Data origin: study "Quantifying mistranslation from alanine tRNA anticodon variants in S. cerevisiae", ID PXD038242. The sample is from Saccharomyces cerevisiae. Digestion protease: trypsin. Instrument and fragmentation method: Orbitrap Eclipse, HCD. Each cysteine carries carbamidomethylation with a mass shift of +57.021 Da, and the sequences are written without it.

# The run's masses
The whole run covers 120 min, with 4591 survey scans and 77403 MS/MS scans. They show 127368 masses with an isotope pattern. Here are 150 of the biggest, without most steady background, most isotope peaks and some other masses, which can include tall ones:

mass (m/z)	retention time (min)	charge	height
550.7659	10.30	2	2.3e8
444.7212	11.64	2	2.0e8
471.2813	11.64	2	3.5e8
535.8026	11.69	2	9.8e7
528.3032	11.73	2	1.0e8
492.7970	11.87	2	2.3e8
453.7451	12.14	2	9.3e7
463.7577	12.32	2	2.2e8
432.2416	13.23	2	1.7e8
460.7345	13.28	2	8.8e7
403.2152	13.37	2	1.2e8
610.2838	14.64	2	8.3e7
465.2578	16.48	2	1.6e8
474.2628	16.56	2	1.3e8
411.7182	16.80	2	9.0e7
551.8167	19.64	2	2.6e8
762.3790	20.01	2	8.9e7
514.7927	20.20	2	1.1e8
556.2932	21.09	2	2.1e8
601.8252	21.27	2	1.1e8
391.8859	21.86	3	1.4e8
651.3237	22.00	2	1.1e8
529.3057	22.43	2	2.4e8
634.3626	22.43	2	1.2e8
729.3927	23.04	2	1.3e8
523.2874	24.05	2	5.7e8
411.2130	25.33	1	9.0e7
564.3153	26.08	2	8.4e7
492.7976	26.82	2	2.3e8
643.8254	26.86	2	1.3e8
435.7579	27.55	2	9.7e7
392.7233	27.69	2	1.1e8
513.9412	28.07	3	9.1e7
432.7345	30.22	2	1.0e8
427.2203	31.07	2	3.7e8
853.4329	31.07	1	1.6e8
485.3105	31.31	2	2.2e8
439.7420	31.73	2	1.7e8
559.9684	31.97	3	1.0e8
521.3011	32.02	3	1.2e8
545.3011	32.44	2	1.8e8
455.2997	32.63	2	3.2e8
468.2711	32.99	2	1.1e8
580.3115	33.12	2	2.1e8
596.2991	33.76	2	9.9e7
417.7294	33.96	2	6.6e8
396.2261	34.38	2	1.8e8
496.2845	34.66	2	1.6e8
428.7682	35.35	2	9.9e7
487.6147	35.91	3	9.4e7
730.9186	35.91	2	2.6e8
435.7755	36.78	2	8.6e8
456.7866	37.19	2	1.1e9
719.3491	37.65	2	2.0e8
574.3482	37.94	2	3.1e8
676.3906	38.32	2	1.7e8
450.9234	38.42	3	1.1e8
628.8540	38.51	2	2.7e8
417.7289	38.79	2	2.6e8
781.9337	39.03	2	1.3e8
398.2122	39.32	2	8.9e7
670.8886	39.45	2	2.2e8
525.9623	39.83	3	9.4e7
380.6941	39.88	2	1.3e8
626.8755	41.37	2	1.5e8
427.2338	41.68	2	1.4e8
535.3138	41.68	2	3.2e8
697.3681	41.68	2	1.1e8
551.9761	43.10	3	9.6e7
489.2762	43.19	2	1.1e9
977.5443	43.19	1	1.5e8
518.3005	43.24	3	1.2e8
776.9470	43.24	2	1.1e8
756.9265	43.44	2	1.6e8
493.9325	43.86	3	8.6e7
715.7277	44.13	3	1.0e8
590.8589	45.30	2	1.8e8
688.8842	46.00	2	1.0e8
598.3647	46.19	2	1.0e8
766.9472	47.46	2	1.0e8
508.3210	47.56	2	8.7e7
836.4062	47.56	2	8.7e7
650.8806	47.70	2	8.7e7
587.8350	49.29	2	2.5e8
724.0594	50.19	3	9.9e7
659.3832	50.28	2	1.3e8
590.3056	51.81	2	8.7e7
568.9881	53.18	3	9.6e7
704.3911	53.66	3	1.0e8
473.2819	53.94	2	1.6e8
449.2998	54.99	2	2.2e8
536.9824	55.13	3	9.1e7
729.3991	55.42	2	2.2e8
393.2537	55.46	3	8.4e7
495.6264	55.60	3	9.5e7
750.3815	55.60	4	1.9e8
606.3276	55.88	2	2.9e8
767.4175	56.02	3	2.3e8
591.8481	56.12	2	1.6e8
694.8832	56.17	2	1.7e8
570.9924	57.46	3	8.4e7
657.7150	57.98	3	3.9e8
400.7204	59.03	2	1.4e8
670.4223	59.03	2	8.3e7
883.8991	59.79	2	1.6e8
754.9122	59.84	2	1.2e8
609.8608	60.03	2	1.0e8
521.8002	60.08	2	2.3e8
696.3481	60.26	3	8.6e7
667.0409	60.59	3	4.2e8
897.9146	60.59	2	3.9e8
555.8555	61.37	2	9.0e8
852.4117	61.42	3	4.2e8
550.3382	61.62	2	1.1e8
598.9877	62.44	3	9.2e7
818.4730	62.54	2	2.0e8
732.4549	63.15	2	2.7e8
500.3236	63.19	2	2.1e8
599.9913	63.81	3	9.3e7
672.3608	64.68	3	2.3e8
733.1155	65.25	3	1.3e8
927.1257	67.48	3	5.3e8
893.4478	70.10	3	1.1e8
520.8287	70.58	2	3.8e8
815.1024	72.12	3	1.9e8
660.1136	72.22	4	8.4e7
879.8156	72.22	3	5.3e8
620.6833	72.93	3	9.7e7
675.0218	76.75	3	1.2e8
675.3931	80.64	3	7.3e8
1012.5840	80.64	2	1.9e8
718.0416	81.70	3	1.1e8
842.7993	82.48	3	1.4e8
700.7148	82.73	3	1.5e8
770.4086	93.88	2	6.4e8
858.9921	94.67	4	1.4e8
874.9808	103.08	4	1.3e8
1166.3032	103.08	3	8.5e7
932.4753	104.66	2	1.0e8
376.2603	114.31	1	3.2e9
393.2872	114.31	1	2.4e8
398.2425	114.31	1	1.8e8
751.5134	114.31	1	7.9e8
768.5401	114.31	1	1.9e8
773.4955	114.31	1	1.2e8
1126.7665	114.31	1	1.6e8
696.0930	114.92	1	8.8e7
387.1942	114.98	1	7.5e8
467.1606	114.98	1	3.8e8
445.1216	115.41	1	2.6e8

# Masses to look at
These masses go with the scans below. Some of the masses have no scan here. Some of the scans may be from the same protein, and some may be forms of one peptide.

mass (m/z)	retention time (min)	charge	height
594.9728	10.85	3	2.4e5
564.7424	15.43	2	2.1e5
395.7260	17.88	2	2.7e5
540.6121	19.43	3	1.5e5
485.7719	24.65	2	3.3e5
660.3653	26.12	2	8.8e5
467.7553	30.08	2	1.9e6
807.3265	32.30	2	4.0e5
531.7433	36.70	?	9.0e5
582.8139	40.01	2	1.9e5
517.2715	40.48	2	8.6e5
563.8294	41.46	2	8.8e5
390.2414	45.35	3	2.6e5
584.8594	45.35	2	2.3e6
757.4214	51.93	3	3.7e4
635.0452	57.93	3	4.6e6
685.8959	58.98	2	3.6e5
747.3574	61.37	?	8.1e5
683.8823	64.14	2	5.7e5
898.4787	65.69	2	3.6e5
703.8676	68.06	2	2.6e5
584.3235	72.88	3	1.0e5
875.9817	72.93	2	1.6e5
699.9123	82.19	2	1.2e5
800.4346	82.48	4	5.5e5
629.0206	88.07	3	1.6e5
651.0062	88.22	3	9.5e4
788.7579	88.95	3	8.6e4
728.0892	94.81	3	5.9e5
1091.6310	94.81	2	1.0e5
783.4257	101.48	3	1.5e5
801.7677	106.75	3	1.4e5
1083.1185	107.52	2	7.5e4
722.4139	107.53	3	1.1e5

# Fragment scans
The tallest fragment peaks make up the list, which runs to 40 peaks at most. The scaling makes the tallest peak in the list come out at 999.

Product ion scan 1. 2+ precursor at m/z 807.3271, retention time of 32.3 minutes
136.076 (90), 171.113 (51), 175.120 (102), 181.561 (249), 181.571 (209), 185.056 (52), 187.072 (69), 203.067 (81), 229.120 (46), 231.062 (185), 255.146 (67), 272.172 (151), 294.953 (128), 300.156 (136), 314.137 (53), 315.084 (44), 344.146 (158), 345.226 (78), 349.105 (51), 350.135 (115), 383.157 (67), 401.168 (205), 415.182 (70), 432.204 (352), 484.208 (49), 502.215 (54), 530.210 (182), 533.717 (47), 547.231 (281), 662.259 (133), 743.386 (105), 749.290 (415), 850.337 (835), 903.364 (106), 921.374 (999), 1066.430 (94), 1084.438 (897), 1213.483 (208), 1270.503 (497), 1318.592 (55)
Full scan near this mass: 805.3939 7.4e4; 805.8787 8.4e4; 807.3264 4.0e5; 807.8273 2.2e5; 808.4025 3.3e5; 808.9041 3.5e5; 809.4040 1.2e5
Fragment ions: imm. Y = 136.08, internal LG = 171.11, y1 = 175.12, internal GE = 187.07, a2 = 203.07, internal DL = 229.12, b2 = 231.06, y2-17 = 255.15, y2 = 272.17, internal LGE = 300.16, b3 = 344.15, internal GEY = 350.14, b4-18 = 383.16, b4 = 401.17, internal DLGE = 415.18, y3 = 432.20, a5 = 502.22, b5 = 530.21, y9-18^2 = 533.72, y4 = 547.23, y5 = 662.26, y6 = 749.29, y7 = 850.34, y8-18 = 903.36, y8 = 921.37, y9-18 = 1066.43, y9 = 1084.44, y10 = 1213.48, y11 = 1270.50
Assignment: DDLGEYATSDDCPR
P(correct): 0.99
Protein: Chromatin structure-remodeling complex subunit RSC2 (RSC2, Q06488)

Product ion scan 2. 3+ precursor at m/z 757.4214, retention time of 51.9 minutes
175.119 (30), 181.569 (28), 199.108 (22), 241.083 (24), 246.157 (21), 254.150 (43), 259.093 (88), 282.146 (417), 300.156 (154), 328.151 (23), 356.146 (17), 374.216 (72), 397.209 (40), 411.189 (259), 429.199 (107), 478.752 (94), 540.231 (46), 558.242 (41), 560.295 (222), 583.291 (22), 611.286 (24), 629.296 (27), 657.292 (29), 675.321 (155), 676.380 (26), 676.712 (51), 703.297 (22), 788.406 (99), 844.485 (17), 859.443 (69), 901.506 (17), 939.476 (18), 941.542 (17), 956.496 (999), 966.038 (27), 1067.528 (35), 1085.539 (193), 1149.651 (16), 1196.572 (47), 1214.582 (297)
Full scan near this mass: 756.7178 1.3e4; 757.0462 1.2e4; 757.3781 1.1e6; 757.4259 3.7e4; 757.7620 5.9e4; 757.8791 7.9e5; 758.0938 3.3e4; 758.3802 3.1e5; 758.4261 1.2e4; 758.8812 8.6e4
Fragment ions: y1 = 175.12, b8 = 583.29, y19^3 = 676.38, y19^3 M+1 = 676.71, y14^2 = 844.49, y16^2 = 901.51, y9 = 1149.65
Assignment: VGSPGAGGPLTVQGLK[+42.0106]QHQLQR
P(correct): 0.60
Protein: Chromatin structure-remodeling complex subunit RSC2 (RSC2, Q06488), if the peptide is right

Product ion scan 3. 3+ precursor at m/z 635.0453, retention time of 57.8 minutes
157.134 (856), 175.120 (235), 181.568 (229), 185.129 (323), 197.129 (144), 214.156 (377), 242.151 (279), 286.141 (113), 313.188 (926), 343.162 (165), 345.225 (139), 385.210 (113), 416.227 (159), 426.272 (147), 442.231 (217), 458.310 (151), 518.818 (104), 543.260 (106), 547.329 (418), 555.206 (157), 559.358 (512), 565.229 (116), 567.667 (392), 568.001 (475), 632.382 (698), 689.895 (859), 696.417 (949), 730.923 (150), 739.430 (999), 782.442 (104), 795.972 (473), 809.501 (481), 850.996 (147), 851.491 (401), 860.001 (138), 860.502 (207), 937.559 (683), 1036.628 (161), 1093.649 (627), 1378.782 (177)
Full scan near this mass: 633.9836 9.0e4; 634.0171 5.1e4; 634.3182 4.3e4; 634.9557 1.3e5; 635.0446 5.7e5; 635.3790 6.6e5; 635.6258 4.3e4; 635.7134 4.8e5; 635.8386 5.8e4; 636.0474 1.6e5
Fragment ions: a2 = 157.13, y1 = 175.12, b2 = 185.13, internal IQ-28 = 214.16, internal IQ = 242.15, internal DK[+42.0106] = 286.14, b3 = 313.19, internal DK[+42.0106]G = 343.16, y2 = 345.23, internal VDK[+42.0106] = 385.21, b4 = 426.27, internal VDK[+42.0106]G = 442.23, y3 = 458.31, y8^2 = 518.82, y9^2 = 547.33, y4 = 559.36, y10^2 = 632.38, y11^2 = 689.90, y5 = 696.42, y12-17^2 = 730.92, y12^2 = 739.43, y13^2 = 795.97, y6 = 809.50, y14-18^2 = 851.00, y14-17^2 = 851.49, y14^2 = 860.00, y14^2 M+1 = 860.50, y7 = 937.56, y8 = 1036.63, y9 = 1093.65, y11 = 1378.78
Assignment: AIQIVDK[+42.0106]GVQIHTLK[+42.0106]R
P(correct): 0.90
Protein: Glucose-6-phosphate 1-epimerase (YMR099C, Q03161)

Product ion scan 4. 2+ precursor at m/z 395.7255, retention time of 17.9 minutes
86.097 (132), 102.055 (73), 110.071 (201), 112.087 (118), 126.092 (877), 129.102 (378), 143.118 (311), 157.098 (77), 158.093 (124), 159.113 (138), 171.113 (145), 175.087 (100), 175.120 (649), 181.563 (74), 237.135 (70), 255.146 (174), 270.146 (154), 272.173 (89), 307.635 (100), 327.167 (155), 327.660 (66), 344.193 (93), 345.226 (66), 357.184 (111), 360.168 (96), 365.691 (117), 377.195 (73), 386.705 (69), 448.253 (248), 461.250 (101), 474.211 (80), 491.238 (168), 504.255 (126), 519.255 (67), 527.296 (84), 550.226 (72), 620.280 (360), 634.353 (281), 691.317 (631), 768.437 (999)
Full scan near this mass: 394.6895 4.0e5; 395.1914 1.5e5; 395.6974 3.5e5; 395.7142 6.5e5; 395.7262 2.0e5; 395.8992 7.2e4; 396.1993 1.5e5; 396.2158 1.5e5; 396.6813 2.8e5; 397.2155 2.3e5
Fragment ions: imm. R-17 = 112.09, a2 = 129.10, b2 = 157.10, y1-17 = 158.09, y1 = 175.12, y3-17 = 344.19, y4 = 448.25, y6 = 634.35
Assignment: GVSVSSVR
P(correct): 0.90
Protein: mRNA-binding protein PUF2 (PUF2, Q12221)

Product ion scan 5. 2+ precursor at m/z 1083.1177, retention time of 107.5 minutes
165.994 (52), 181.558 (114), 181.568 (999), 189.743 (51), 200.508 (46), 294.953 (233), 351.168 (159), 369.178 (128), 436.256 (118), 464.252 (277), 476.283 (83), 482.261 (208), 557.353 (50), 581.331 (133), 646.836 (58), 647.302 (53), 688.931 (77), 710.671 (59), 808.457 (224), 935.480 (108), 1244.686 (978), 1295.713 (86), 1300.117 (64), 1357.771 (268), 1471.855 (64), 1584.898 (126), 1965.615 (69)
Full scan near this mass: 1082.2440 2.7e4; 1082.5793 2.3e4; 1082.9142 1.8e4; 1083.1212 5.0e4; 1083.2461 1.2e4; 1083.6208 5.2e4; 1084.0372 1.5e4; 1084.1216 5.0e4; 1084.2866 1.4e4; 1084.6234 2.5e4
Fragment ions: b4-18 = 351.17, b4 = 369.18, b5-18 = 464.25, y4 = 476.28, b5 = 482.26, b6 = 581.33, b8 = 808.46, y8 = 935.48, y11 = 1244.69, y12 = 1357.77, y14 = 1584.90
Assignment: [-17.0265]-QLGSLVNIIPVISK[+42.0106]SDSLTR
P(correct): 0.90
Protein: Cell division control protein 11 (CDC11, P32458)

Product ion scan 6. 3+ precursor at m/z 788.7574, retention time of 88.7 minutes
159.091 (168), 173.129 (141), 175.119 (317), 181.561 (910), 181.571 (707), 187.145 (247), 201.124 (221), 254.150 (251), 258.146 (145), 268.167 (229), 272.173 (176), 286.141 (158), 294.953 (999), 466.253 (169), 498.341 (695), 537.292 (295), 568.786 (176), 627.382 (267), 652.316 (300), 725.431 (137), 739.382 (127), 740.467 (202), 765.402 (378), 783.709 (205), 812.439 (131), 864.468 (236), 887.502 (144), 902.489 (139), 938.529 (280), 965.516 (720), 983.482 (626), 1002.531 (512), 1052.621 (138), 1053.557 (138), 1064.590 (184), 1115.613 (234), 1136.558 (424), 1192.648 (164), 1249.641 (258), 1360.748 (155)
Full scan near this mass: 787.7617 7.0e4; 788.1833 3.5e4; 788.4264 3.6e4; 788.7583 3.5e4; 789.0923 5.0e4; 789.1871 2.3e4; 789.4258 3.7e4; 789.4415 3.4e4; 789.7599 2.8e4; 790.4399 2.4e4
Fragment ions: y1 = 175.12, b2 = 258.15, y4 = 498.34, b9^2 = 568.79, y5 = 627.38, b12^2 = 739.38, y6 = 740.47, y7 = 887.50, y8-64 = 938.53, y8 = 1002.53, y9 = 1115.61, b9 = 1136.56, b10 = 1249.64
Assignment: K[+42.0106]SHIVDEDK[+42.0106]LLDM[+15.9949]LEPLLR
P(correct): 0.75
Protein: Adenylate kinase isoenzyme 6 homolog FAP7 (FAP7, Q12055), if the peptide is right

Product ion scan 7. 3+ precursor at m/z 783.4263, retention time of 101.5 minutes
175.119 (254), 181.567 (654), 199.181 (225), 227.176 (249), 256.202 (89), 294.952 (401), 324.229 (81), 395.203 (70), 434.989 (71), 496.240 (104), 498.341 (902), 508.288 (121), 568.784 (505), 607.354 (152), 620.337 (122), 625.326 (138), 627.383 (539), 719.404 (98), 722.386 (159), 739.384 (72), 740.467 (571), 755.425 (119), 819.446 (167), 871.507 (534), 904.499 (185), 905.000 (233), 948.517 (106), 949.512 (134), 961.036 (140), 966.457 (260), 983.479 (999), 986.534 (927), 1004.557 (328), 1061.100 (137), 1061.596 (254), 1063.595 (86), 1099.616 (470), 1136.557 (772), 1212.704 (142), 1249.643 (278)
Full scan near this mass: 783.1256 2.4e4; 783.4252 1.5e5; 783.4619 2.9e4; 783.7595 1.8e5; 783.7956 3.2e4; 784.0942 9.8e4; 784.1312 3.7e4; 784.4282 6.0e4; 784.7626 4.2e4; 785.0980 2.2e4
Fragment ions: y1 = 175.12, internal LL-28 = 199.18, internal LL = 227.18, internal PLL = 324.23, b3 = 395.20, y4 = 498.34, b4 = 508.29, b9^2 = 568.78, b5 = 607.35, b10^2 = 625.33, y5 = 627.38, b6 = 722.39, b12^2 = 739.38, y6 = 740.47, y7 = 871.51, b8 = 966.46, y8 = 986.53, y9 = 1099.62, b9 = 1136.56, y10 = 1212.70, b10 = 1249.64
Assignment: K[+42.0106]SHIVDEDK[+42.0106]LLDMLEPLLR
P(correct): 0.90
Protein: Adenylate kinase isoenzyme 6 homolog FAP7 (FAP7, Q12055)

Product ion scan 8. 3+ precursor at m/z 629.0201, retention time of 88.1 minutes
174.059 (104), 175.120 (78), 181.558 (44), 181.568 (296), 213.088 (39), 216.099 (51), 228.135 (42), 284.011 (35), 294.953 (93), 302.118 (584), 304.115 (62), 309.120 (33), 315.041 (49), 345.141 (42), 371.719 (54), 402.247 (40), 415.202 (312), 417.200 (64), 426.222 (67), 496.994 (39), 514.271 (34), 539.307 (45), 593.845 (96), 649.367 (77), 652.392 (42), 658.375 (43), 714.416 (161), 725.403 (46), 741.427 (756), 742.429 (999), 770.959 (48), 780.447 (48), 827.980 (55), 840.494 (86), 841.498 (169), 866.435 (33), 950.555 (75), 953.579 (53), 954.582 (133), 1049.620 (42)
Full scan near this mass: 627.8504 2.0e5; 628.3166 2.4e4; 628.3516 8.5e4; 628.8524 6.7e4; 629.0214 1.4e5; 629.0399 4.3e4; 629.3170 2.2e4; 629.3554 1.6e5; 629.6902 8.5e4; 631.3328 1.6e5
Fragment ions: y1 = 175.12, b2-18 = 213.09, b3 = 345.14, y3 = 426.22, y4 = 539.31, y9^2 = 593.85, y10-17^2 = 649.37, y5 = 652.39, y11^2 = 714.42, y12^2 = 770.96, y6 = 780.45, y13^2 = 827.98, y7 = 950.56, y8 = 1049.62
Assignment: [+42.0106]-STNILQHVK[+42.0106]QLLHNR
P(correct): 0.99
Protein: Probable ERAD-associated E3 ubiquitin-protein ligase ASI1 (ASI3, P53983)

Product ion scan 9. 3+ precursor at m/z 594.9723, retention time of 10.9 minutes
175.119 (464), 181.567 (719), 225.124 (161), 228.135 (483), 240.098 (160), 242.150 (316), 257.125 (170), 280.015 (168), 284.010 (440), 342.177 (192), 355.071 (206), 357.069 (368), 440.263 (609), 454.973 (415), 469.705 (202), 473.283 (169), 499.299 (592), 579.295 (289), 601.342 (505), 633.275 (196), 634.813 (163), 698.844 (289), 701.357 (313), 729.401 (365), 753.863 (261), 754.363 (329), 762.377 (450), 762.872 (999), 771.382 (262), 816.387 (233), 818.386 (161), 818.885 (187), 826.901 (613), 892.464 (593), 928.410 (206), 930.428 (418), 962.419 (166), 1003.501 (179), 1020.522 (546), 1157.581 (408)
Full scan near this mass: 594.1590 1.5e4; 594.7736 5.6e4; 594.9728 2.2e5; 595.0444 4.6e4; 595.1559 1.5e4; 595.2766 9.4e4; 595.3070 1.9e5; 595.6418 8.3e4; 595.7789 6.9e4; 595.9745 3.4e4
Fragment ions: y1 = 175.12, b2-17 = 225.12, b2 = 242.15, internal QQ = 257.13, y3 = 473.28, y8^2 = 579.30, y4 = 601.34, y9-17^2 = 634.81, y10-17^2 = 698.84, y5 = 729.40, y11-17^2 = 762.87, y11^2 = 771.38, y12-17^2 = 826.90, y6 = 892.46, y7-17 = 1003.50, y7 = 1020.52, y8 = 1157.58
Assignment: LQQQQHQYQQQK[+42.0106]R
P(correct): 0.99
Protein: Chromatin structure-remodeling complex subunit RSC2 (RSC2, Q06488)

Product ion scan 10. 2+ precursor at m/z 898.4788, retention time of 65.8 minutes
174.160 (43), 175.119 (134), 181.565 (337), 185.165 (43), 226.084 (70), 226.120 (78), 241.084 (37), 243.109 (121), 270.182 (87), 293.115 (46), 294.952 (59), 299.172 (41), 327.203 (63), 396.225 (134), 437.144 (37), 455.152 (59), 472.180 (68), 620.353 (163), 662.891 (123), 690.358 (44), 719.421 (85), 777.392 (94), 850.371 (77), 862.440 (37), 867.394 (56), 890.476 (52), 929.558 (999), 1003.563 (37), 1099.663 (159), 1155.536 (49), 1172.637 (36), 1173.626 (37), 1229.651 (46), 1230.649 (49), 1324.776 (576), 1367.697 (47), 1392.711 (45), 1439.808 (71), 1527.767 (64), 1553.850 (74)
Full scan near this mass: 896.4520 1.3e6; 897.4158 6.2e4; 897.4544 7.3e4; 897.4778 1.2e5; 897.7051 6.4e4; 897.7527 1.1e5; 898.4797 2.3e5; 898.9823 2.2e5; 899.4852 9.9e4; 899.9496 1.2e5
Fragment ions: y1 = 175.12, b2-17 = 226.08, internal PQ = 226.12, b2 = 243.11, internal IVG = 270.18, internal QK[+42.0106] = 299.17, internal PQK[+42.0106] = 396.23, b4-17 = 455.15, b4 = 472.18, y5 = 620.35, y11^2 = 662.89, y6 = 719.42, b7-17 = 850.37, b7 = 867.39, y8 = 929.56, y9 = 1099.66, y11 = 1324.78, y12 = 1439.81, y13 = 1553.85
Assignment: NQNDPQK[+42.0106]PIVGQIFR
P(correct): 0.99
Protein: Chromatin structure-remodeling complex subunit RSC2 (RSC2, Q06488)

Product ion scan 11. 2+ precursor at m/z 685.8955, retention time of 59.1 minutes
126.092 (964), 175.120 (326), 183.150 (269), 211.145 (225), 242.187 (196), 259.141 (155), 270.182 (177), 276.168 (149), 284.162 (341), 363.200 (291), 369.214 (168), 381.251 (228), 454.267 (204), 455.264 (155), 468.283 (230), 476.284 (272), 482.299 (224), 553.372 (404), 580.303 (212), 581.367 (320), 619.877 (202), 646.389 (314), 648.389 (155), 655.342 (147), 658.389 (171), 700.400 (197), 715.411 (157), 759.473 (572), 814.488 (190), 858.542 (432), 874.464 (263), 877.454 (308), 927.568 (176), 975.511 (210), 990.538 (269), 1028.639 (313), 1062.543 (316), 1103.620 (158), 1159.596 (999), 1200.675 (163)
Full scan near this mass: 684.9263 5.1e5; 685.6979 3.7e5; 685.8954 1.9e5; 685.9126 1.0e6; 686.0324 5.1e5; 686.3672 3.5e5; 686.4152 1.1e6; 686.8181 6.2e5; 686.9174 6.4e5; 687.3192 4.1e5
Fragment ions: imm. K(ac)-17 = 126.09, y1 = 175.12, y2-17 = 259.14, y2 = 276.17, b3 = 381.25, y7 = 877.45, y8 = 990.54, y9 = 1103.62, y10 = 1200.68
Assignment: K[+42.0106]PLININPYTR
P(correct): 0.95
Protein: Chromatin structure-remodeling complex subunit RSC2 (RSC2, Q06488)

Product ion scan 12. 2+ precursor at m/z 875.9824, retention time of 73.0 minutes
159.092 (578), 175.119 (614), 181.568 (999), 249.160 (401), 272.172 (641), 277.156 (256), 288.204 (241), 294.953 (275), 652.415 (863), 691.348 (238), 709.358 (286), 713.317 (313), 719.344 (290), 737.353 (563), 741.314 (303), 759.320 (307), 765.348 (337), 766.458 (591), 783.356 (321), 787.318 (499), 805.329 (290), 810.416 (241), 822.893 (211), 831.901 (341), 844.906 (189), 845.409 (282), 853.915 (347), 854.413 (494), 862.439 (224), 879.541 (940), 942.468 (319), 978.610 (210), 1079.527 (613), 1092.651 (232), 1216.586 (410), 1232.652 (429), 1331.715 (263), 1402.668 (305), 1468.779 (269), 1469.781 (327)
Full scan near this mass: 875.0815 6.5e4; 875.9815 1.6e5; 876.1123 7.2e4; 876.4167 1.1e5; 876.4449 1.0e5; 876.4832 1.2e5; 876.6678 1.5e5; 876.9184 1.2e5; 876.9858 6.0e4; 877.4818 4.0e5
Fragment ions: y1 = 175.12, y2 = 272.17, y5 = 652.42, y6 = 766.46, b8-18 = 854.41, y7 = 879.54, y8 = 978.61, y9 = 1092.65
Assignment: LFDGPENVINPLK[+42.0106]PR
P(correct): 0.99
Protein: SAGA complex subunit SPT3 (SPT3, P06844)

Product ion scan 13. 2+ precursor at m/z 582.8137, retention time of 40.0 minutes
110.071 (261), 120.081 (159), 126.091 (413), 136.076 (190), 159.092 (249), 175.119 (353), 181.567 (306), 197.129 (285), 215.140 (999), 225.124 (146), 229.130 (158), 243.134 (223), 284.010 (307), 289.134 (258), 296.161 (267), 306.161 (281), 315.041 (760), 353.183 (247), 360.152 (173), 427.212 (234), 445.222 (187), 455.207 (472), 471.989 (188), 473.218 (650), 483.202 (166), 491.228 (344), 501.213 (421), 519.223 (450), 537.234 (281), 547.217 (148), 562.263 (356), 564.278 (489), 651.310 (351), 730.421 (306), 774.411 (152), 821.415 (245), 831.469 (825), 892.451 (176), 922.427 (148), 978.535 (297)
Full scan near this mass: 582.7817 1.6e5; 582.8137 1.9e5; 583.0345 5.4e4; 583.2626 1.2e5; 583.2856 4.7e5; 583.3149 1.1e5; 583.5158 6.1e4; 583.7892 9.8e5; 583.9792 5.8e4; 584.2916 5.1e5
Fragment ions: imm. F = 120.08, imm. K(ac)-17 = 126.09, imm. W = 159.09, y1 = 175.12, a2 = 306.16, y5 = 730.42, y6 = 831.47, y7 = 978.54
Assignment: WFTTNK[+42.0106]K[+42.0106]R
P(correct): 0.85
Protein: Chromatin structure-remodeling complex subunit RSC2 (RSC2, Q06488)

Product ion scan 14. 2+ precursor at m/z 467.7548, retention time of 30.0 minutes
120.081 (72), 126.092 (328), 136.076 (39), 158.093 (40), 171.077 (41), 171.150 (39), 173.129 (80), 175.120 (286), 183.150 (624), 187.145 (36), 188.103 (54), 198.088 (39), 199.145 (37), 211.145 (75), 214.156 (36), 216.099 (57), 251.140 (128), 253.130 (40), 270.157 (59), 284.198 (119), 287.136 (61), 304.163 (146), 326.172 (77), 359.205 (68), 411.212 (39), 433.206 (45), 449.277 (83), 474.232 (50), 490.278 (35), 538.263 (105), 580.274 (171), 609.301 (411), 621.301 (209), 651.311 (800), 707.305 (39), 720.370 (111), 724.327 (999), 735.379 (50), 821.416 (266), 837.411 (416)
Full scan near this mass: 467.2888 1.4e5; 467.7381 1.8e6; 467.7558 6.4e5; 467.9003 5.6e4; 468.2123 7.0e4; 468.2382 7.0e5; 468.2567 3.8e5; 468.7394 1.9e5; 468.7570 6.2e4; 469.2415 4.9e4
Fragment ions: imm. F = 120.08, imm. K(ac)-17 = 126.09, y1-17 = 158.09, y1 = 175.12, b2 = 284.20, y2-17 = 287.14, y2 = 304.16, y6^2 = 411.21, y3 = 433.21, y4 = 580.27, y5 = 651.31, y6 = 821.42
Assignment: LK[+42.0106]AFEER
P(correct): 0.99
Protein: Cell division control protein 11 (CDC11, P32458)

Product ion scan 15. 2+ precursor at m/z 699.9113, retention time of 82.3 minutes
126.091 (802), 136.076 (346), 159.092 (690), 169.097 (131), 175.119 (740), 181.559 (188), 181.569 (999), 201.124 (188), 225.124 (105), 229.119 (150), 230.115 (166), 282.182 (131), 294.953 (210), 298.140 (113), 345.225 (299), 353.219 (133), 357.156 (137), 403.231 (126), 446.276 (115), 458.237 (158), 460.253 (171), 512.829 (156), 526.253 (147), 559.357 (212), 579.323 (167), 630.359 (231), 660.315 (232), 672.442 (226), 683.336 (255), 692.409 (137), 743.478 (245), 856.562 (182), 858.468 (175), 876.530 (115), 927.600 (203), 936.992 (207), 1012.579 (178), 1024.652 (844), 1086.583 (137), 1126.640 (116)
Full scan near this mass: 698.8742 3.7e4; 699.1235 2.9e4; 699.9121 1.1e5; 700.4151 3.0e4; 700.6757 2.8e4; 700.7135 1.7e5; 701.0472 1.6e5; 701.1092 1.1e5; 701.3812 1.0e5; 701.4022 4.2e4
Fragment ions: imm. K(ac)-17 = 126.09, imm. W = 159.09, y1 = 175.12, internal PAL = 282.18, internal PALA = 353.22, b3-18 = 357.16, y3 = 446.28, y9^2 = 512.83, y4 = 559.36, y5 = 672.44, y6 = 743.48, y7 = 856.56, y8 = 927.60, y9 = 1024.65
Assignment: STWPALALIK[+42.0106]TR
P(correct): 0.99
Protein: Triacylglycerol lipase 3 (TGL3, P40308)

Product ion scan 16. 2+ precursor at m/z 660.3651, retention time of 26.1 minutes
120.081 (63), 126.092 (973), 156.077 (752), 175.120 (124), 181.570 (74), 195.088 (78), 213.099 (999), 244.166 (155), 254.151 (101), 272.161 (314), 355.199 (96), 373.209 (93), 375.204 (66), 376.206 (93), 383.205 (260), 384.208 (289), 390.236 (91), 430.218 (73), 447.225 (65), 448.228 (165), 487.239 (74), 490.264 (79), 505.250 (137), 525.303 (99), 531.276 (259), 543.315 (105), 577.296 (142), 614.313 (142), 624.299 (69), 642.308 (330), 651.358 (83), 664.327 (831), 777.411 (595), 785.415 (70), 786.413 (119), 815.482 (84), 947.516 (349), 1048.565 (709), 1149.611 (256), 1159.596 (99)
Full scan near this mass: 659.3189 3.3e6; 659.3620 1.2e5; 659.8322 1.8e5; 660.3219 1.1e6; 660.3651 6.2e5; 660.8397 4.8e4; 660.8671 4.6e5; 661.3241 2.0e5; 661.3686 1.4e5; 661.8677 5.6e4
Fragment ions: imm. K(ac)-17 = 126.09, y1 = 175.12, a2 = 244.17, b2-18 = 254.15, b2 = 272.16, b3-18 = 355.20, b3 = 373.21, y4 = 490.26, b4-18 = 525.30, b4 = 543.32, y5 = 577.30, parent-18^2 = 651.36, y6 = 664.33, y7 = 777.41, y8 = 947.52, y9 = 1048.57, y10 = 1149.61
Assignment: K[+42.0106]TTK[+42.0106]ISSSVER
P(correct): 0.90
Protein: Dolichyl pyrophosphate Glc1Man9GlcNAc2 alpha-1,3-glucosyltransferase (ALG8, P40351)

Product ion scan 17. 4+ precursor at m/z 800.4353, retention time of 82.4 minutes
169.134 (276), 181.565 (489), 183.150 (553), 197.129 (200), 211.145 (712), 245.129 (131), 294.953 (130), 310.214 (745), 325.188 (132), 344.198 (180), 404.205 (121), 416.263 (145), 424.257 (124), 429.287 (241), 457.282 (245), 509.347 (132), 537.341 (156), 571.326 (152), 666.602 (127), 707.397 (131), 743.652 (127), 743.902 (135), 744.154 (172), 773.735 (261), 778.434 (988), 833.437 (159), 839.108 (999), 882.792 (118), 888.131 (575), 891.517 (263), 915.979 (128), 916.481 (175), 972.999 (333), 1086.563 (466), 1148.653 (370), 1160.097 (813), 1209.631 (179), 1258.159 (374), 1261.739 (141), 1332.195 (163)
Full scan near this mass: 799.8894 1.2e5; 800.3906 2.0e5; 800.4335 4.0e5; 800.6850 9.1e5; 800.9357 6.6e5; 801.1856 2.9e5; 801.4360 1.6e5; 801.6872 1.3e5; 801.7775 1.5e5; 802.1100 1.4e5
Fragment ions: internal PV-28 = 169.13, internal IP-28 = 183.15, internal PV = 197.13, internal IP = 211.15, internal FP = 245.13, internal PLV = 310.21, b4 = 325.19, internal VFP = 344.20, y4 = 416.26, internal PLVF = 457.28, a6 = 509.35, b6 = 537.34, internal PVFGK[+42.0106] = 571.33, y26^4 = 743.65, y26^4 M+1 = 743.90, y26^4 M+2 = 744.15, y20^3 = 773.74, y7 = 778.43, y22^3 = 839.11, y23^3 = 888.13, y8 = 891.52, y16^2 = 915.98, y16^2 M+1 = 916.48, y17^2 = 973.00, y19^2 = 1086.56, y10 = 1148.65, y20^2 = 1160.10, y21^2 = 1209.63, y22^2 = 1258.16, y11 = 1261.74
Assignment: GGIPLVFPVFGK[+42.0106]NSTDEHLSK[+42.0106]LPQHGLAR
P(correct): 0.85
Protein: Glucose-6-phosphate 1-epimerase (YMR099C, Q03161)

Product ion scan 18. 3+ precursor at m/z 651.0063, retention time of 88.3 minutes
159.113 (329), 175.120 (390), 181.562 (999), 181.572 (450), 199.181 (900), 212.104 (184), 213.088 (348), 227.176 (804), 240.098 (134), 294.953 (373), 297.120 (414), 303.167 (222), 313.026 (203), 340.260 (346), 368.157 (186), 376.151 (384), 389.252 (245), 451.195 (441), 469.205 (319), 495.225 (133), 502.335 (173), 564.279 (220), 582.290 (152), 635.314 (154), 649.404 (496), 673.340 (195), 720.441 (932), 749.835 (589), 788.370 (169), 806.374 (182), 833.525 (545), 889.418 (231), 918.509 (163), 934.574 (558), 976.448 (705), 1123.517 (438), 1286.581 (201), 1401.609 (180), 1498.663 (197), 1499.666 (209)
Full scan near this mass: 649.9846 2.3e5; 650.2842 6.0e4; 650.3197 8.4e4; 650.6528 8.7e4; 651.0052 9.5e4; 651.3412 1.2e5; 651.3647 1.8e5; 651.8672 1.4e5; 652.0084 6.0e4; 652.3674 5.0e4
Fragment ions: y1 = 175.12, a2 = 199.18, b2 = 227.18, b3 = 340.26, internal PDY = 376.15, y5 = 673.34, y12^2 = 749.84, y6 = 788.37, y13^2 = 806.37, y7 = 889.42, y8 = 976.45, y9 = 1123.52, y10 = 1286.58, y11 = 1401.61, y12 = 1498.66, y12 M+1 = 1499.67
Assignment: LLLIPDYFSTDFDVHR
P(correct): 0.99
Protein: Dolichyl pyrophosphate Glc1Man9GlcNAc2 alpha-1,3-glucosyltransferase (ALG8, P40351)

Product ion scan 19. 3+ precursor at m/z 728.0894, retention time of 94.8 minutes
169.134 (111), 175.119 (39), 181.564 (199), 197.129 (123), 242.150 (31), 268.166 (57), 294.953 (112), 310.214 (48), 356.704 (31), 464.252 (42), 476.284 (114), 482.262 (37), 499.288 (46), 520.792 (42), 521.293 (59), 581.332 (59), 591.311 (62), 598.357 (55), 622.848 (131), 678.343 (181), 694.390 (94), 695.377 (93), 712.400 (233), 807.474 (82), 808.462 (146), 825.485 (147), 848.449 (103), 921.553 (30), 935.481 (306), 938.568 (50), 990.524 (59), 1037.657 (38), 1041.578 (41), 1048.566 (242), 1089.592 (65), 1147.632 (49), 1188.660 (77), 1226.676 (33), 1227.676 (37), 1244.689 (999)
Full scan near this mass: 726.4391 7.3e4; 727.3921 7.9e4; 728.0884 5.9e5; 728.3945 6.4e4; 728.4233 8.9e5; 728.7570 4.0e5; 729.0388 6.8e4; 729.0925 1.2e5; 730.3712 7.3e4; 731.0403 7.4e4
Relative to scan 5, this peptide measures about 17.03 Da heavier. Shared peaks include that scan's y4, y8 and y11. Shifted by that mass: scan 5's b5 to 499.29, b6 to 598.36, b8 to 825.49.
Fragment ions: internal PV-28 = 169.13, y1 = 175.12, internal PV = 197.13, b2 = 242.15, internal IPV = 310.21, y4 = 476.28, b5-17 = 482.26, b5 = 499.29, b6-17 = 581.33, y5 = 591.31, b6 = 598.36, y11^2 = 622.85, y6 = 678.34, b7-18 = 694.39, b7-17 = 695.38, b7 = 712.40, b8-18 = 807.47, b8-17 = 808.46, b8 = 825.49, y7 = 848.45, y8 = 935.48, b9 = 938.57, y9 = 1048.57, y10 = 1147.63, y11-18 = 1226.68, y11-18 M+1 = 1227.68, y11 = 1244.69
Assignment: QLGSLVNIIPVISK[+42.0106]SDSLTR
P(correct): 0.99
Protein: Cell division control protein 11 (CDC11, P32458)

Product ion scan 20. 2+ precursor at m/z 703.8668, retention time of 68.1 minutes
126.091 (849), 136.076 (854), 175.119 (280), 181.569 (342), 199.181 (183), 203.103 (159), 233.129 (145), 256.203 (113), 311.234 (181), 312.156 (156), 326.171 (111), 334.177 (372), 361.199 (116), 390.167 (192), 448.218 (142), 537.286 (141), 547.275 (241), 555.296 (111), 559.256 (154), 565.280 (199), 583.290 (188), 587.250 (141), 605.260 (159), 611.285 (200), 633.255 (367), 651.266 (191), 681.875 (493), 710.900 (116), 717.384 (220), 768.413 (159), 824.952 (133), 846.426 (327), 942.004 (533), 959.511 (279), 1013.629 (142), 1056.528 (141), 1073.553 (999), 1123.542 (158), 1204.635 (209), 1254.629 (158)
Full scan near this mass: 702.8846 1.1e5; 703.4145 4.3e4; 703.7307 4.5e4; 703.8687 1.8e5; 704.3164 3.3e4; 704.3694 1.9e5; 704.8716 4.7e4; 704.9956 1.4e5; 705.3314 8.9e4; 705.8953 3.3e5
Fragment ions: imm. K(ac)-17 = 126.09, imm. Y = 136.08, y1 = 175.12, b2 = 334.18, y2 = 361.20, b3 = 448.22, y7^2 = 537.29, y3 = 547.28, y4 = 717.38, y5 = 846.43, y6 = 959.51, y7-17 = 1056.53, y7 = 1073.55
Assignment: YK[+42.0106]NLEK[+42.0106]WWR
P(correct): 0.90
Protein: Probable ERAD-associated E3 ubiquitin-protein ligase ASI1 (ASI3, P53983)

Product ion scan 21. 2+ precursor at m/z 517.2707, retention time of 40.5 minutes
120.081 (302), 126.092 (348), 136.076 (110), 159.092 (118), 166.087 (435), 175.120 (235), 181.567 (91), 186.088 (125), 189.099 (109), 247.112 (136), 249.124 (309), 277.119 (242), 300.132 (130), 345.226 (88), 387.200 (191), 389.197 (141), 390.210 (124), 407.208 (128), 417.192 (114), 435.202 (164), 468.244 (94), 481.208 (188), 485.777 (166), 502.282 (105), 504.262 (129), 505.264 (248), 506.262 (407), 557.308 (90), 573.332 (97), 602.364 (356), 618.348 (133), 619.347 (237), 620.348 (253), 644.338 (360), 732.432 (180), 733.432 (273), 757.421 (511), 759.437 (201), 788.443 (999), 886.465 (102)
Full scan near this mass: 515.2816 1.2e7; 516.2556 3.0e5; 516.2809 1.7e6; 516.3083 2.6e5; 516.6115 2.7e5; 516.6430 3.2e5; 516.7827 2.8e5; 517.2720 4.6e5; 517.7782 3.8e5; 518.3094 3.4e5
Fragment ions: imm. F = 120.08, imm. K(ac)-17 = 126.09, y1 = 175.12, a2 = 249.12, b2 = 277.12, y3 = 387.20, y4 = 557.31, y5 = 644.34, y6 = 757.42, y7 = 886.47
Assignment: FELSK[+42.0106]PDR
P(correct): 0.98
Protein: Chromatin structure-remodeling complex subunit RSC2 (RSC2, Q06488)

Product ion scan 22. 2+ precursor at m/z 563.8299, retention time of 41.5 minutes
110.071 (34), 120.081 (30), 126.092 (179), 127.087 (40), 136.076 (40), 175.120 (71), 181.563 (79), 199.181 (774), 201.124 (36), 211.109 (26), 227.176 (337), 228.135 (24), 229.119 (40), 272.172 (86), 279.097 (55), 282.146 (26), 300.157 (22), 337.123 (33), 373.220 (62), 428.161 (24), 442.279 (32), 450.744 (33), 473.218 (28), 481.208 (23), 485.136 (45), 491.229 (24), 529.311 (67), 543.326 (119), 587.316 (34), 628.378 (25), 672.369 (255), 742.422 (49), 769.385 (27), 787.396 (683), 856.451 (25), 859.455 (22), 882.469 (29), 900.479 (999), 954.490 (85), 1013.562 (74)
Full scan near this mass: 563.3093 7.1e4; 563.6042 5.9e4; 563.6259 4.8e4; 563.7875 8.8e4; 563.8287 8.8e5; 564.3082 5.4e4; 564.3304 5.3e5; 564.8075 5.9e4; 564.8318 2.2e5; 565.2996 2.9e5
Fragment ions: imm. K(ac)-17 = 126.09, y1 = 175.12, a2 = 199.18, internal ID-28 = 201.12, b2 = 227.18, internal ID = 229.12, y2 = 272.17, internal EK[+42.0106]-18 = 282.15, internal EK[+42.0106] = 300.16, y3 = 373.22, y7^2 = 450.74, y4 = 543.33, y5 = 672.37, y6-18 = 769.39, y6 = 787.40, y7-18 = 882.47, y7 = 900.48, y8 = 1013.56
Assignment: LIIDEK[+42.0106]TPR
P(correct): 0.99
Protein: Triacylglycerol lipase 3 (TGL3, P40308)

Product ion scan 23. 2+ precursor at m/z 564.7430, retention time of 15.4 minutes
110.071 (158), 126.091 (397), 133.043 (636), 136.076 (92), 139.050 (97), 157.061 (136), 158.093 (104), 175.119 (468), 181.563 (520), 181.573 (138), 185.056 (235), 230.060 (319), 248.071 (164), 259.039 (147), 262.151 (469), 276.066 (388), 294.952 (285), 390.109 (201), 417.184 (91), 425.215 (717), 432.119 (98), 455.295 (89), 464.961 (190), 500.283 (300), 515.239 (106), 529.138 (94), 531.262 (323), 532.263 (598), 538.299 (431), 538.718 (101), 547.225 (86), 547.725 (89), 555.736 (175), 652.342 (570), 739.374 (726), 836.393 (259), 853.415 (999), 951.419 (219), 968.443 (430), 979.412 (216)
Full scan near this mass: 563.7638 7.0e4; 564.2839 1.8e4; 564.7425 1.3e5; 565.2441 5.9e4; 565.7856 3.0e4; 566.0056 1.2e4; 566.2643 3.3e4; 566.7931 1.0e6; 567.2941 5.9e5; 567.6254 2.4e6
Fragment ions: a1 = 133.04, imm. Y = 136.08, y1-17 = 158.09, y1 = 175.12, a2 = 248.07, y2 = 262.15, b2 = 276.07, b3 = 390.11, y3 = 425.22, y4 = 538.30, parent-18^2 = 555.74, y5 = 652.34, y6 = 739.37, y7-17 = 836.39, y7 = 853.42, y8-17 = 951.42, y8 = 968.44
Assignment: CDNSNLYSR
P(correct): 0.99
Protein: Adenylate kinase isoenzyme 6 homolog FAP7 (FAP7, Q12055)

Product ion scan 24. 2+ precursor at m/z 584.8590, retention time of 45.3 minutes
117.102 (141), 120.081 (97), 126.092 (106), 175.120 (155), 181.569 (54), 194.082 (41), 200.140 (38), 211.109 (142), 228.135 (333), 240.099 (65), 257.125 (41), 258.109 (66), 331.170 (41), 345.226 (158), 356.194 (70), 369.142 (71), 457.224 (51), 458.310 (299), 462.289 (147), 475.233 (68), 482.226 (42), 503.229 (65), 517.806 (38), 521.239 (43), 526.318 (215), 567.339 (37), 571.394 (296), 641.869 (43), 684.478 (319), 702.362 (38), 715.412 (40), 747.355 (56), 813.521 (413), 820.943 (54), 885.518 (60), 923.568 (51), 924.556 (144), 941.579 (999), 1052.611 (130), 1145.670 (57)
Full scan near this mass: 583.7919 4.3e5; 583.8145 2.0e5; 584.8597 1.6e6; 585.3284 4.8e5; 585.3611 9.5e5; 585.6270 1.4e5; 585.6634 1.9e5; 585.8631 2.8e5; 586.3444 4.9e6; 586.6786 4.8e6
Fragment ions: imm. K(ac)-17 = 126.09, y1 = 175.12, a2 = 200.14, b2-17 = 211.11, b2 = 228.14, internal QE-18 = 240.10, internal QQ = 257.13, internal QE = 258.11, y2 = 345.23, b3 = 356.19, y3 = 458.31, y7-18^2 = 462.29, y8-18^2 = 526.32, y4 = 571.39, y5 = 684.48, y6 = 813.52, y7-18 = 923.57, y7-17 = 924.56, y7 = 941.58, y8-17 = 1052.61
Assignment: VQQELLLK[+42.0106]R
P(correct): 0.99
Protein: Cell division control protein 11 (CDC11, P32458)

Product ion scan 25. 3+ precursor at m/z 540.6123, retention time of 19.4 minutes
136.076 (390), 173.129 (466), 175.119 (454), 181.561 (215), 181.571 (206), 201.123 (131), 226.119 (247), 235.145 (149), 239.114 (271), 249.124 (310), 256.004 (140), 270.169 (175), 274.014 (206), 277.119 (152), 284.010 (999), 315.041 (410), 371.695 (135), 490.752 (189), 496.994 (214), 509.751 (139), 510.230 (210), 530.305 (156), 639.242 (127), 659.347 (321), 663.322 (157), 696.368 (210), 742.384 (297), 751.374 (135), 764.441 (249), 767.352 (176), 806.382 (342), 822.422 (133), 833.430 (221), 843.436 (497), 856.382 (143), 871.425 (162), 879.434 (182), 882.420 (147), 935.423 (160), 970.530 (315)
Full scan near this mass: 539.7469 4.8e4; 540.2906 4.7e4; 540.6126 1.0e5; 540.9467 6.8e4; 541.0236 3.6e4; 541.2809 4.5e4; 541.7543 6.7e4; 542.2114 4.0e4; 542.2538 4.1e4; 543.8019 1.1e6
Fragment ions: y1 = 175.12, y5^2 = 270.17, y7 = 764.44, b9 = 856.38, b10-18 = 935.42
Assignment: STTPSHSGTPQPLGPR
P(correct): 0.60
Protein: Chromatin structure-remodeling complex subunit RSC2 (RSC2, Q06488), if the peptide is right

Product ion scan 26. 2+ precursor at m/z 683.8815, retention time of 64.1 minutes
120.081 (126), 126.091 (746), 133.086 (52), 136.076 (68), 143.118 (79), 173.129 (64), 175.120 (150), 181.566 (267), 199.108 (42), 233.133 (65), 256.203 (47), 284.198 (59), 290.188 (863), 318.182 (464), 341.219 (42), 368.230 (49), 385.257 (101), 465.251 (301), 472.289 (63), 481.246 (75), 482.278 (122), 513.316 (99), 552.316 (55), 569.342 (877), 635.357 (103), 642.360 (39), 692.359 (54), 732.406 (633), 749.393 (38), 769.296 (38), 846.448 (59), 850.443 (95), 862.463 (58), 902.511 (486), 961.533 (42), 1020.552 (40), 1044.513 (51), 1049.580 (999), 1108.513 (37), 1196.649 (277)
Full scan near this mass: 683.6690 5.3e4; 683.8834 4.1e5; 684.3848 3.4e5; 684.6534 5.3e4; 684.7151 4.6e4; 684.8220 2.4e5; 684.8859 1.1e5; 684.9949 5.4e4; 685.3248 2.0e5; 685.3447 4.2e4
Fragment ions: imm. F = 120.08, imm. K(ac)-17 = 126.09, imm. Y = 136.08, a1 = 143.12, y1 = 175.12, a2 = 290.19, b2 = 318.18, y3-17 = 368.23, y3 = 385.26, b3 = 465.25, y4 = 472.29, internal FK[+42.0106]Y = 481.25, y5-17 = 552.32, y5 = 569.34, b4 = 635.36, y6 = 732.41, y7 = 902.51, y8 = 1049.58, y9 = 1196.65
Assignment: K[+42.0106]FFK[+42.0106]YPSPIR
P(correct): 0.90
Protein: Chromatin structure-remodeling complex subunit RSC2 (RSC2, Q06488)

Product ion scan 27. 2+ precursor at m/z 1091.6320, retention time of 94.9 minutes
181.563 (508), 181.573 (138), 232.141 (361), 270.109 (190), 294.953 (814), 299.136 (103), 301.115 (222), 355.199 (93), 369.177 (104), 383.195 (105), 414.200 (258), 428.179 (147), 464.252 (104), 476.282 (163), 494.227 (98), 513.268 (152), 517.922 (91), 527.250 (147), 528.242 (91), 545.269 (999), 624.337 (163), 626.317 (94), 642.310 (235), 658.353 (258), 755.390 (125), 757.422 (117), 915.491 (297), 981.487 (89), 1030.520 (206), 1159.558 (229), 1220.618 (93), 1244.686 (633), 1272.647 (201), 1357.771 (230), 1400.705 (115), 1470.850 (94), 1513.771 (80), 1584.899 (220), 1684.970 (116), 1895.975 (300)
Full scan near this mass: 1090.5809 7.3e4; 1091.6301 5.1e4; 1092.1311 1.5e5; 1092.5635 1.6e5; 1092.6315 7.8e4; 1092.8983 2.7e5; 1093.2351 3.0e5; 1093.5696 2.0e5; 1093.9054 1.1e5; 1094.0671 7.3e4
Compared with scan 5, the neutral mass is about 17.03 Da heavier. Recurring here: that scan's y4, y11, y12 and y14.
Fragment ions: b4-17 = 369.18, y4 = 476.28, y11 = 1244.69, y12 = 1357.77, y13 = 1470.85, y14 = 1584.90
Assignment: QLGSLVNIIPVISK[+42.0106]SDSLTR
P(correct): 0.90
Protein: Cell division control protein 11 (CDC11, P32458)

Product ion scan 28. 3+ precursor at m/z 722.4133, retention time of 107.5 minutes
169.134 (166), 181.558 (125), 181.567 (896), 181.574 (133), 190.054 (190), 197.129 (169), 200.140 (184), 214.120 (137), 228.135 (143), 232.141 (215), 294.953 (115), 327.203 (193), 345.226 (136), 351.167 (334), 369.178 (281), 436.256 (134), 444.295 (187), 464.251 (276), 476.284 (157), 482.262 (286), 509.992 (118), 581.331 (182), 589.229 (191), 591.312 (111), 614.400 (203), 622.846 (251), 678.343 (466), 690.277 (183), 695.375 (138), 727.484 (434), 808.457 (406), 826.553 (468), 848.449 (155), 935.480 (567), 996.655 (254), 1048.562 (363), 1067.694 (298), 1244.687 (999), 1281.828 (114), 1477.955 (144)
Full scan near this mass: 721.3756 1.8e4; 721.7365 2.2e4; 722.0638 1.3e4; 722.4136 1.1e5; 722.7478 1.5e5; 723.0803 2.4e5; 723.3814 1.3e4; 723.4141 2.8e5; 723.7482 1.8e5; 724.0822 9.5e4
The same neutral mass as scan 5, in a different charge state and at about the same time. The peaks in common include that scan's b4, b5, b6, b8, y4, y8 and y11.
Fragment ions: a2 = 197.13, internal NI-28 = 200.14, internal VN = 214.12, internal NI = 228.14, internal LVN = 327.20, b4-18 = 351.17, b4 = 369.18, b5-18 = 464.25, y4 = 476.28, b5 = 482.26, b6 = 581.33, y5 = 591.31, y11^2 = 622.85, y6 = 678.34, b7 = 695.38, b8 = 808.46, y7 = 848.45, y8 = 935.48, y9 = 1048.56, y11 = 1244.69
Assignment: [-17.0265]-QLGSLVNIIPVISK[+42.0106]SDSLTR
P(correct): 0.99
Protein: Cell division control protein 11 (CDC11, P32458)

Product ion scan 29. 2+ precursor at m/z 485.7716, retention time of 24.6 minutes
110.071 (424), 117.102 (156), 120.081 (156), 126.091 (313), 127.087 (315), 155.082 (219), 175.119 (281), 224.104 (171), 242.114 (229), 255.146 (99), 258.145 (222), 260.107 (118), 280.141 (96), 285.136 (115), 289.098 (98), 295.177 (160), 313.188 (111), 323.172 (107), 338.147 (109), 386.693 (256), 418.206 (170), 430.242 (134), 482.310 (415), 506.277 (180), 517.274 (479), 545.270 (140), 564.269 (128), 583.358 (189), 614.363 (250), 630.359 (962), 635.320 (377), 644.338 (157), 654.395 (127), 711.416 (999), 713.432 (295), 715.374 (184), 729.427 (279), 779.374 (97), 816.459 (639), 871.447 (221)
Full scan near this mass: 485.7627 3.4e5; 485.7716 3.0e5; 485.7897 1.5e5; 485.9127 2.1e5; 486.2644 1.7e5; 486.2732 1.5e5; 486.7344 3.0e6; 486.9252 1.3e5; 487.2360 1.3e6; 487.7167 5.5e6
Fragment ions: a2 = 127.09, b2 = 155.08, y1 = 175.12, b3-18 = 224.10, b3 = 242.11, b4-18 = 323.17, y3 = 418.21, y4 = 517.27, y5 = 630.36, y6-18 = 711.42, y6 = 729.43, y7 = 816.46
Assignment: GPSVIVNER
P(correct): 0.99
Protein: Chromatin structure-remodeling complex subunit RSC2 (RSC2, Q06488)
Probable second peptide in the scan: VCGATPLPR/2 at m/z 485.76, with b2 = 260.11, y4 = 482.31, y5 = 583.36, y6 = 654.40, y8 = 871.45

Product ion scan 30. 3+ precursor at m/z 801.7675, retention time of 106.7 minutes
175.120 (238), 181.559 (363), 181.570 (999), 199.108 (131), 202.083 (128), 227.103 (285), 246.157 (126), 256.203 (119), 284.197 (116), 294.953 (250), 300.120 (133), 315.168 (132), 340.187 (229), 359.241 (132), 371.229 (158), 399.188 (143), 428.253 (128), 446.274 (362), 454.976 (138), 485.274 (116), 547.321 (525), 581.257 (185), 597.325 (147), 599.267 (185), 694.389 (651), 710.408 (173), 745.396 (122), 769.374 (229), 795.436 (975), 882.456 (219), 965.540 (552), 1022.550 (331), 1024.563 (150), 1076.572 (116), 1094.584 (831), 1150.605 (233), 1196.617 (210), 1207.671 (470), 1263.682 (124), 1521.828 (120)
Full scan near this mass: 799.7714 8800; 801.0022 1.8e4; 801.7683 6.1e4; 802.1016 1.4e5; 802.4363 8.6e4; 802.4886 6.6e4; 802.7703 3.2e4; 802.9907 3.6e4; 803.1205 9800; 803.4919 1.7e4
Fragment ions: y1 = 175.12, internal PE-28 = 199.11, internal SN = 202.08, internal PE = 227.10, y2 = 246.16, internal IK[+42.0106]-28 = 256.20, internal IK[+42.0106] = 284.20, internal ISN = 315.17, y3 = 359.24, internal SIK[+42.0106] = 371.23, internal ISNI = 428.25, y4 = 446.27, internal K[+42.0106]ISN = 485.27, y5 = 547.32, b6-18 = 581.26, internal PESIK[+42.0106] = 597.33, b6 = 599.27, y6 = 694.39, internal PESIK[+42.0106]I = 710.41, b7 = 769.37, y7 = 795.44, b8 = 882.46, y8 = 965.54, y9-18 = 1076.57, y9 = 1094.58, b11 = 1196.62, y10 = 1207.67, y13 = 1521.83
Assignment: GDPESIK[+42.0106]ISNILEK[+42.0106]TFTSLAR
P(correct): 0.90
Protein: Chromatin structure-remodeling complex subunit RSC2 (RSC2, Q06488)

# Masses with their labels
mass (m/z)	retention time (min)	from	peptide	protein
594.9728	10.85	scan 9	LQQQQHQYQQQK[+42.0106]R	RSC2
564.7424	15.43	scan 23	CDNSNLYSR	FAP7
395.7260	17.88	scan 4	GVSVSSVR	PUF2
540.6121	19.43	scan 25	STTPSHSGTPQPLGPR (uncertain)	RSC2, if the peptide is right
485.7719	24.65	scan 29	GPSVIVNER	RSC2
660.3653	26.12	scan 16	K[+42.0106]TTK[+42.0106]ISSSVER	ALG8
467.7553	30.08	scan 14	LK[+42.0106]AFEER	CDC11
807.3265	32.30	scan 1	DDLGEYATSDDCPR	RSC2
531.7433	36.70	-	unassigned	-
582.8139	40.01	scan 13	WFTTNK[+42.0106]K[+42.0106]R	RSC2
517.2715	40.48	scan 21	FELSK[+42.0106]PDR	RSC2
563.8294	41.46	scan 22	LIIDEK[+42.0106]TPR	TGL3
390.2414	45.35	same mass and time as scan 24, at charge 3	VQQELLLK[+42.0106]R	CDC11
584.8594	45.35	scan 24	VQQELLLK[+42.0106]R	CDC11
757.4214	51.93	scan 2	VGSPGAGGPLTVQGLK[+42.0106]QHQLQR (uncertain)	RSC2, if the peptide is right
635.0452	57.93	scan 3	AIQIVDK[+42.0106]GVQIHTLK[+42.0106]R	YMR099C
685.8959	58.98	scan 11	K[+42.0106]PLININPYTR	RSC2
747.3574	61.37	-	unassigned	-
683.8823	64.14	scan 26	K[+42.0106]FFK[+42.0106]YPSPIR	RSC2
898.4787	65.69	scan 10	NQNDPQK[+42.0106]PIVGQIFR	RSC2
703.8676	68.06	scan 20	YK[+42.0106]NLEK[+42.0106]WWR	ASI3
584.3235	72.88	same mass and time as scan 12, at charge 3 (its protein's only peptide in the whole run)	LFDGPENVINPLK[+42.0106]PR	SPT3 (rests on one peptide)
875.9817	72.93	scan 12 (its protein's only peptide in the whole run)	LFDGPENVINPLK[+42.0106]PR	SPT3 (rests on one peptide)
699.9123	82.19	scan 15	STWPALALIK[+42.0106]TR	TGL3
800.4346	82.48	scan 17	GGIPLVFPVFGK[+42.0106]NSTDEHLSK[+42.0106]LPQHGLAR	YMR099C
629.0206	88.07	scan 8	[+42.0106]-STNILQHVK[+42.0106]QLLHNR	ASI3
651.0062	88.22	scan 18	LLLIPDYFSTDFDVHR	ALG8
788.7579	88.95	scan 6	K[+42.0106]SHIVDEDK[+42.0106]LLDM[+15.9949]LEPLLR (uncertain)	FAP7, if the peptide is right
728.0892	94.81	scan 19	QLGSLVNIIPVISK[+42.0106]SDSLTR	CDC11
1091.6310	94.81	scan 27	QLGSLVNIIPVISK[+42.0106]SDSLTR	CDC11
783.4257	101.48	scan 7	K[+42.0106]SHIVDEDK[+42.0106]LLDMLEPLLR	FAP7
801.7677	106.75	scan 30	GDPESIK[+42.0106]ISNILEK[+42.0106]TFTSLAR	RSC2
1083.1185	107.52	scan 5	[-17.0265]-QLGSLVNIIPVISK[+42.0106]SDSLTR	CDC11
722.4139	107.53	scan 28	[-17.0265]-QLGSLVNIIPVISK[+42.0106]SDSLTR	CDC11

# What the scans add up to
- Scans 1, 9, 10, 11, 13, 21, 26, 29 and 30: 9 peptides of Chromatin structure-remodeling complex subunit RSC2 (RSC2, Q06488). These scans cover residues 223-233, 360-388, 420-434, 550-559, 598-611, 702-714, 794-802 and 818-825 of its 889 residues. Scans 2 and 25 may belong here too.
- Scans 3 and 17: 2 peptides of Glucose-6-phosphate 1-epimerase (YMR099C, Q03161). These scans cover residues 58-86 and 214-229 of its 297 residues.
- Scans 5, 14, 19, 24, 27 and 28: 3 peptides of Cell division control protein 11 (CDC11, P32458). These scans cover residues 159-178 and 373-388 of its 415 residues.
- Scans 7 and 23: 2 peptides of Adenylate kinase isoenzyme 6 homolog FAP7 (FAP7, Q12055). These scans cover residues 57-75 and 102-110 of its 197 residues. Scan 6 may belong here too.
- Scans 8 and 20: 2 peptides of Probable ERAD-associated E3 ubiquitin-protein ligase ASI1 (ASI3, P53983). These scans cover residues 2-16 and 310-318 of its 676 residues.
- Scans 15 and 22: 2 peptides of Triacylglycerol lipase 3 (TGL3, P40308). These scans cover residues 569-577 and 614-625 of its 642 residues.
- Scans 16 and 18: 2 peptides of Dolichyl pyrophosphate Glc1Man9GlcNAc2 alpha-1,3-glucosyltransferase (ALG8, P40351). These scans cover residues 56-71 and 493-503 of its 577 residues.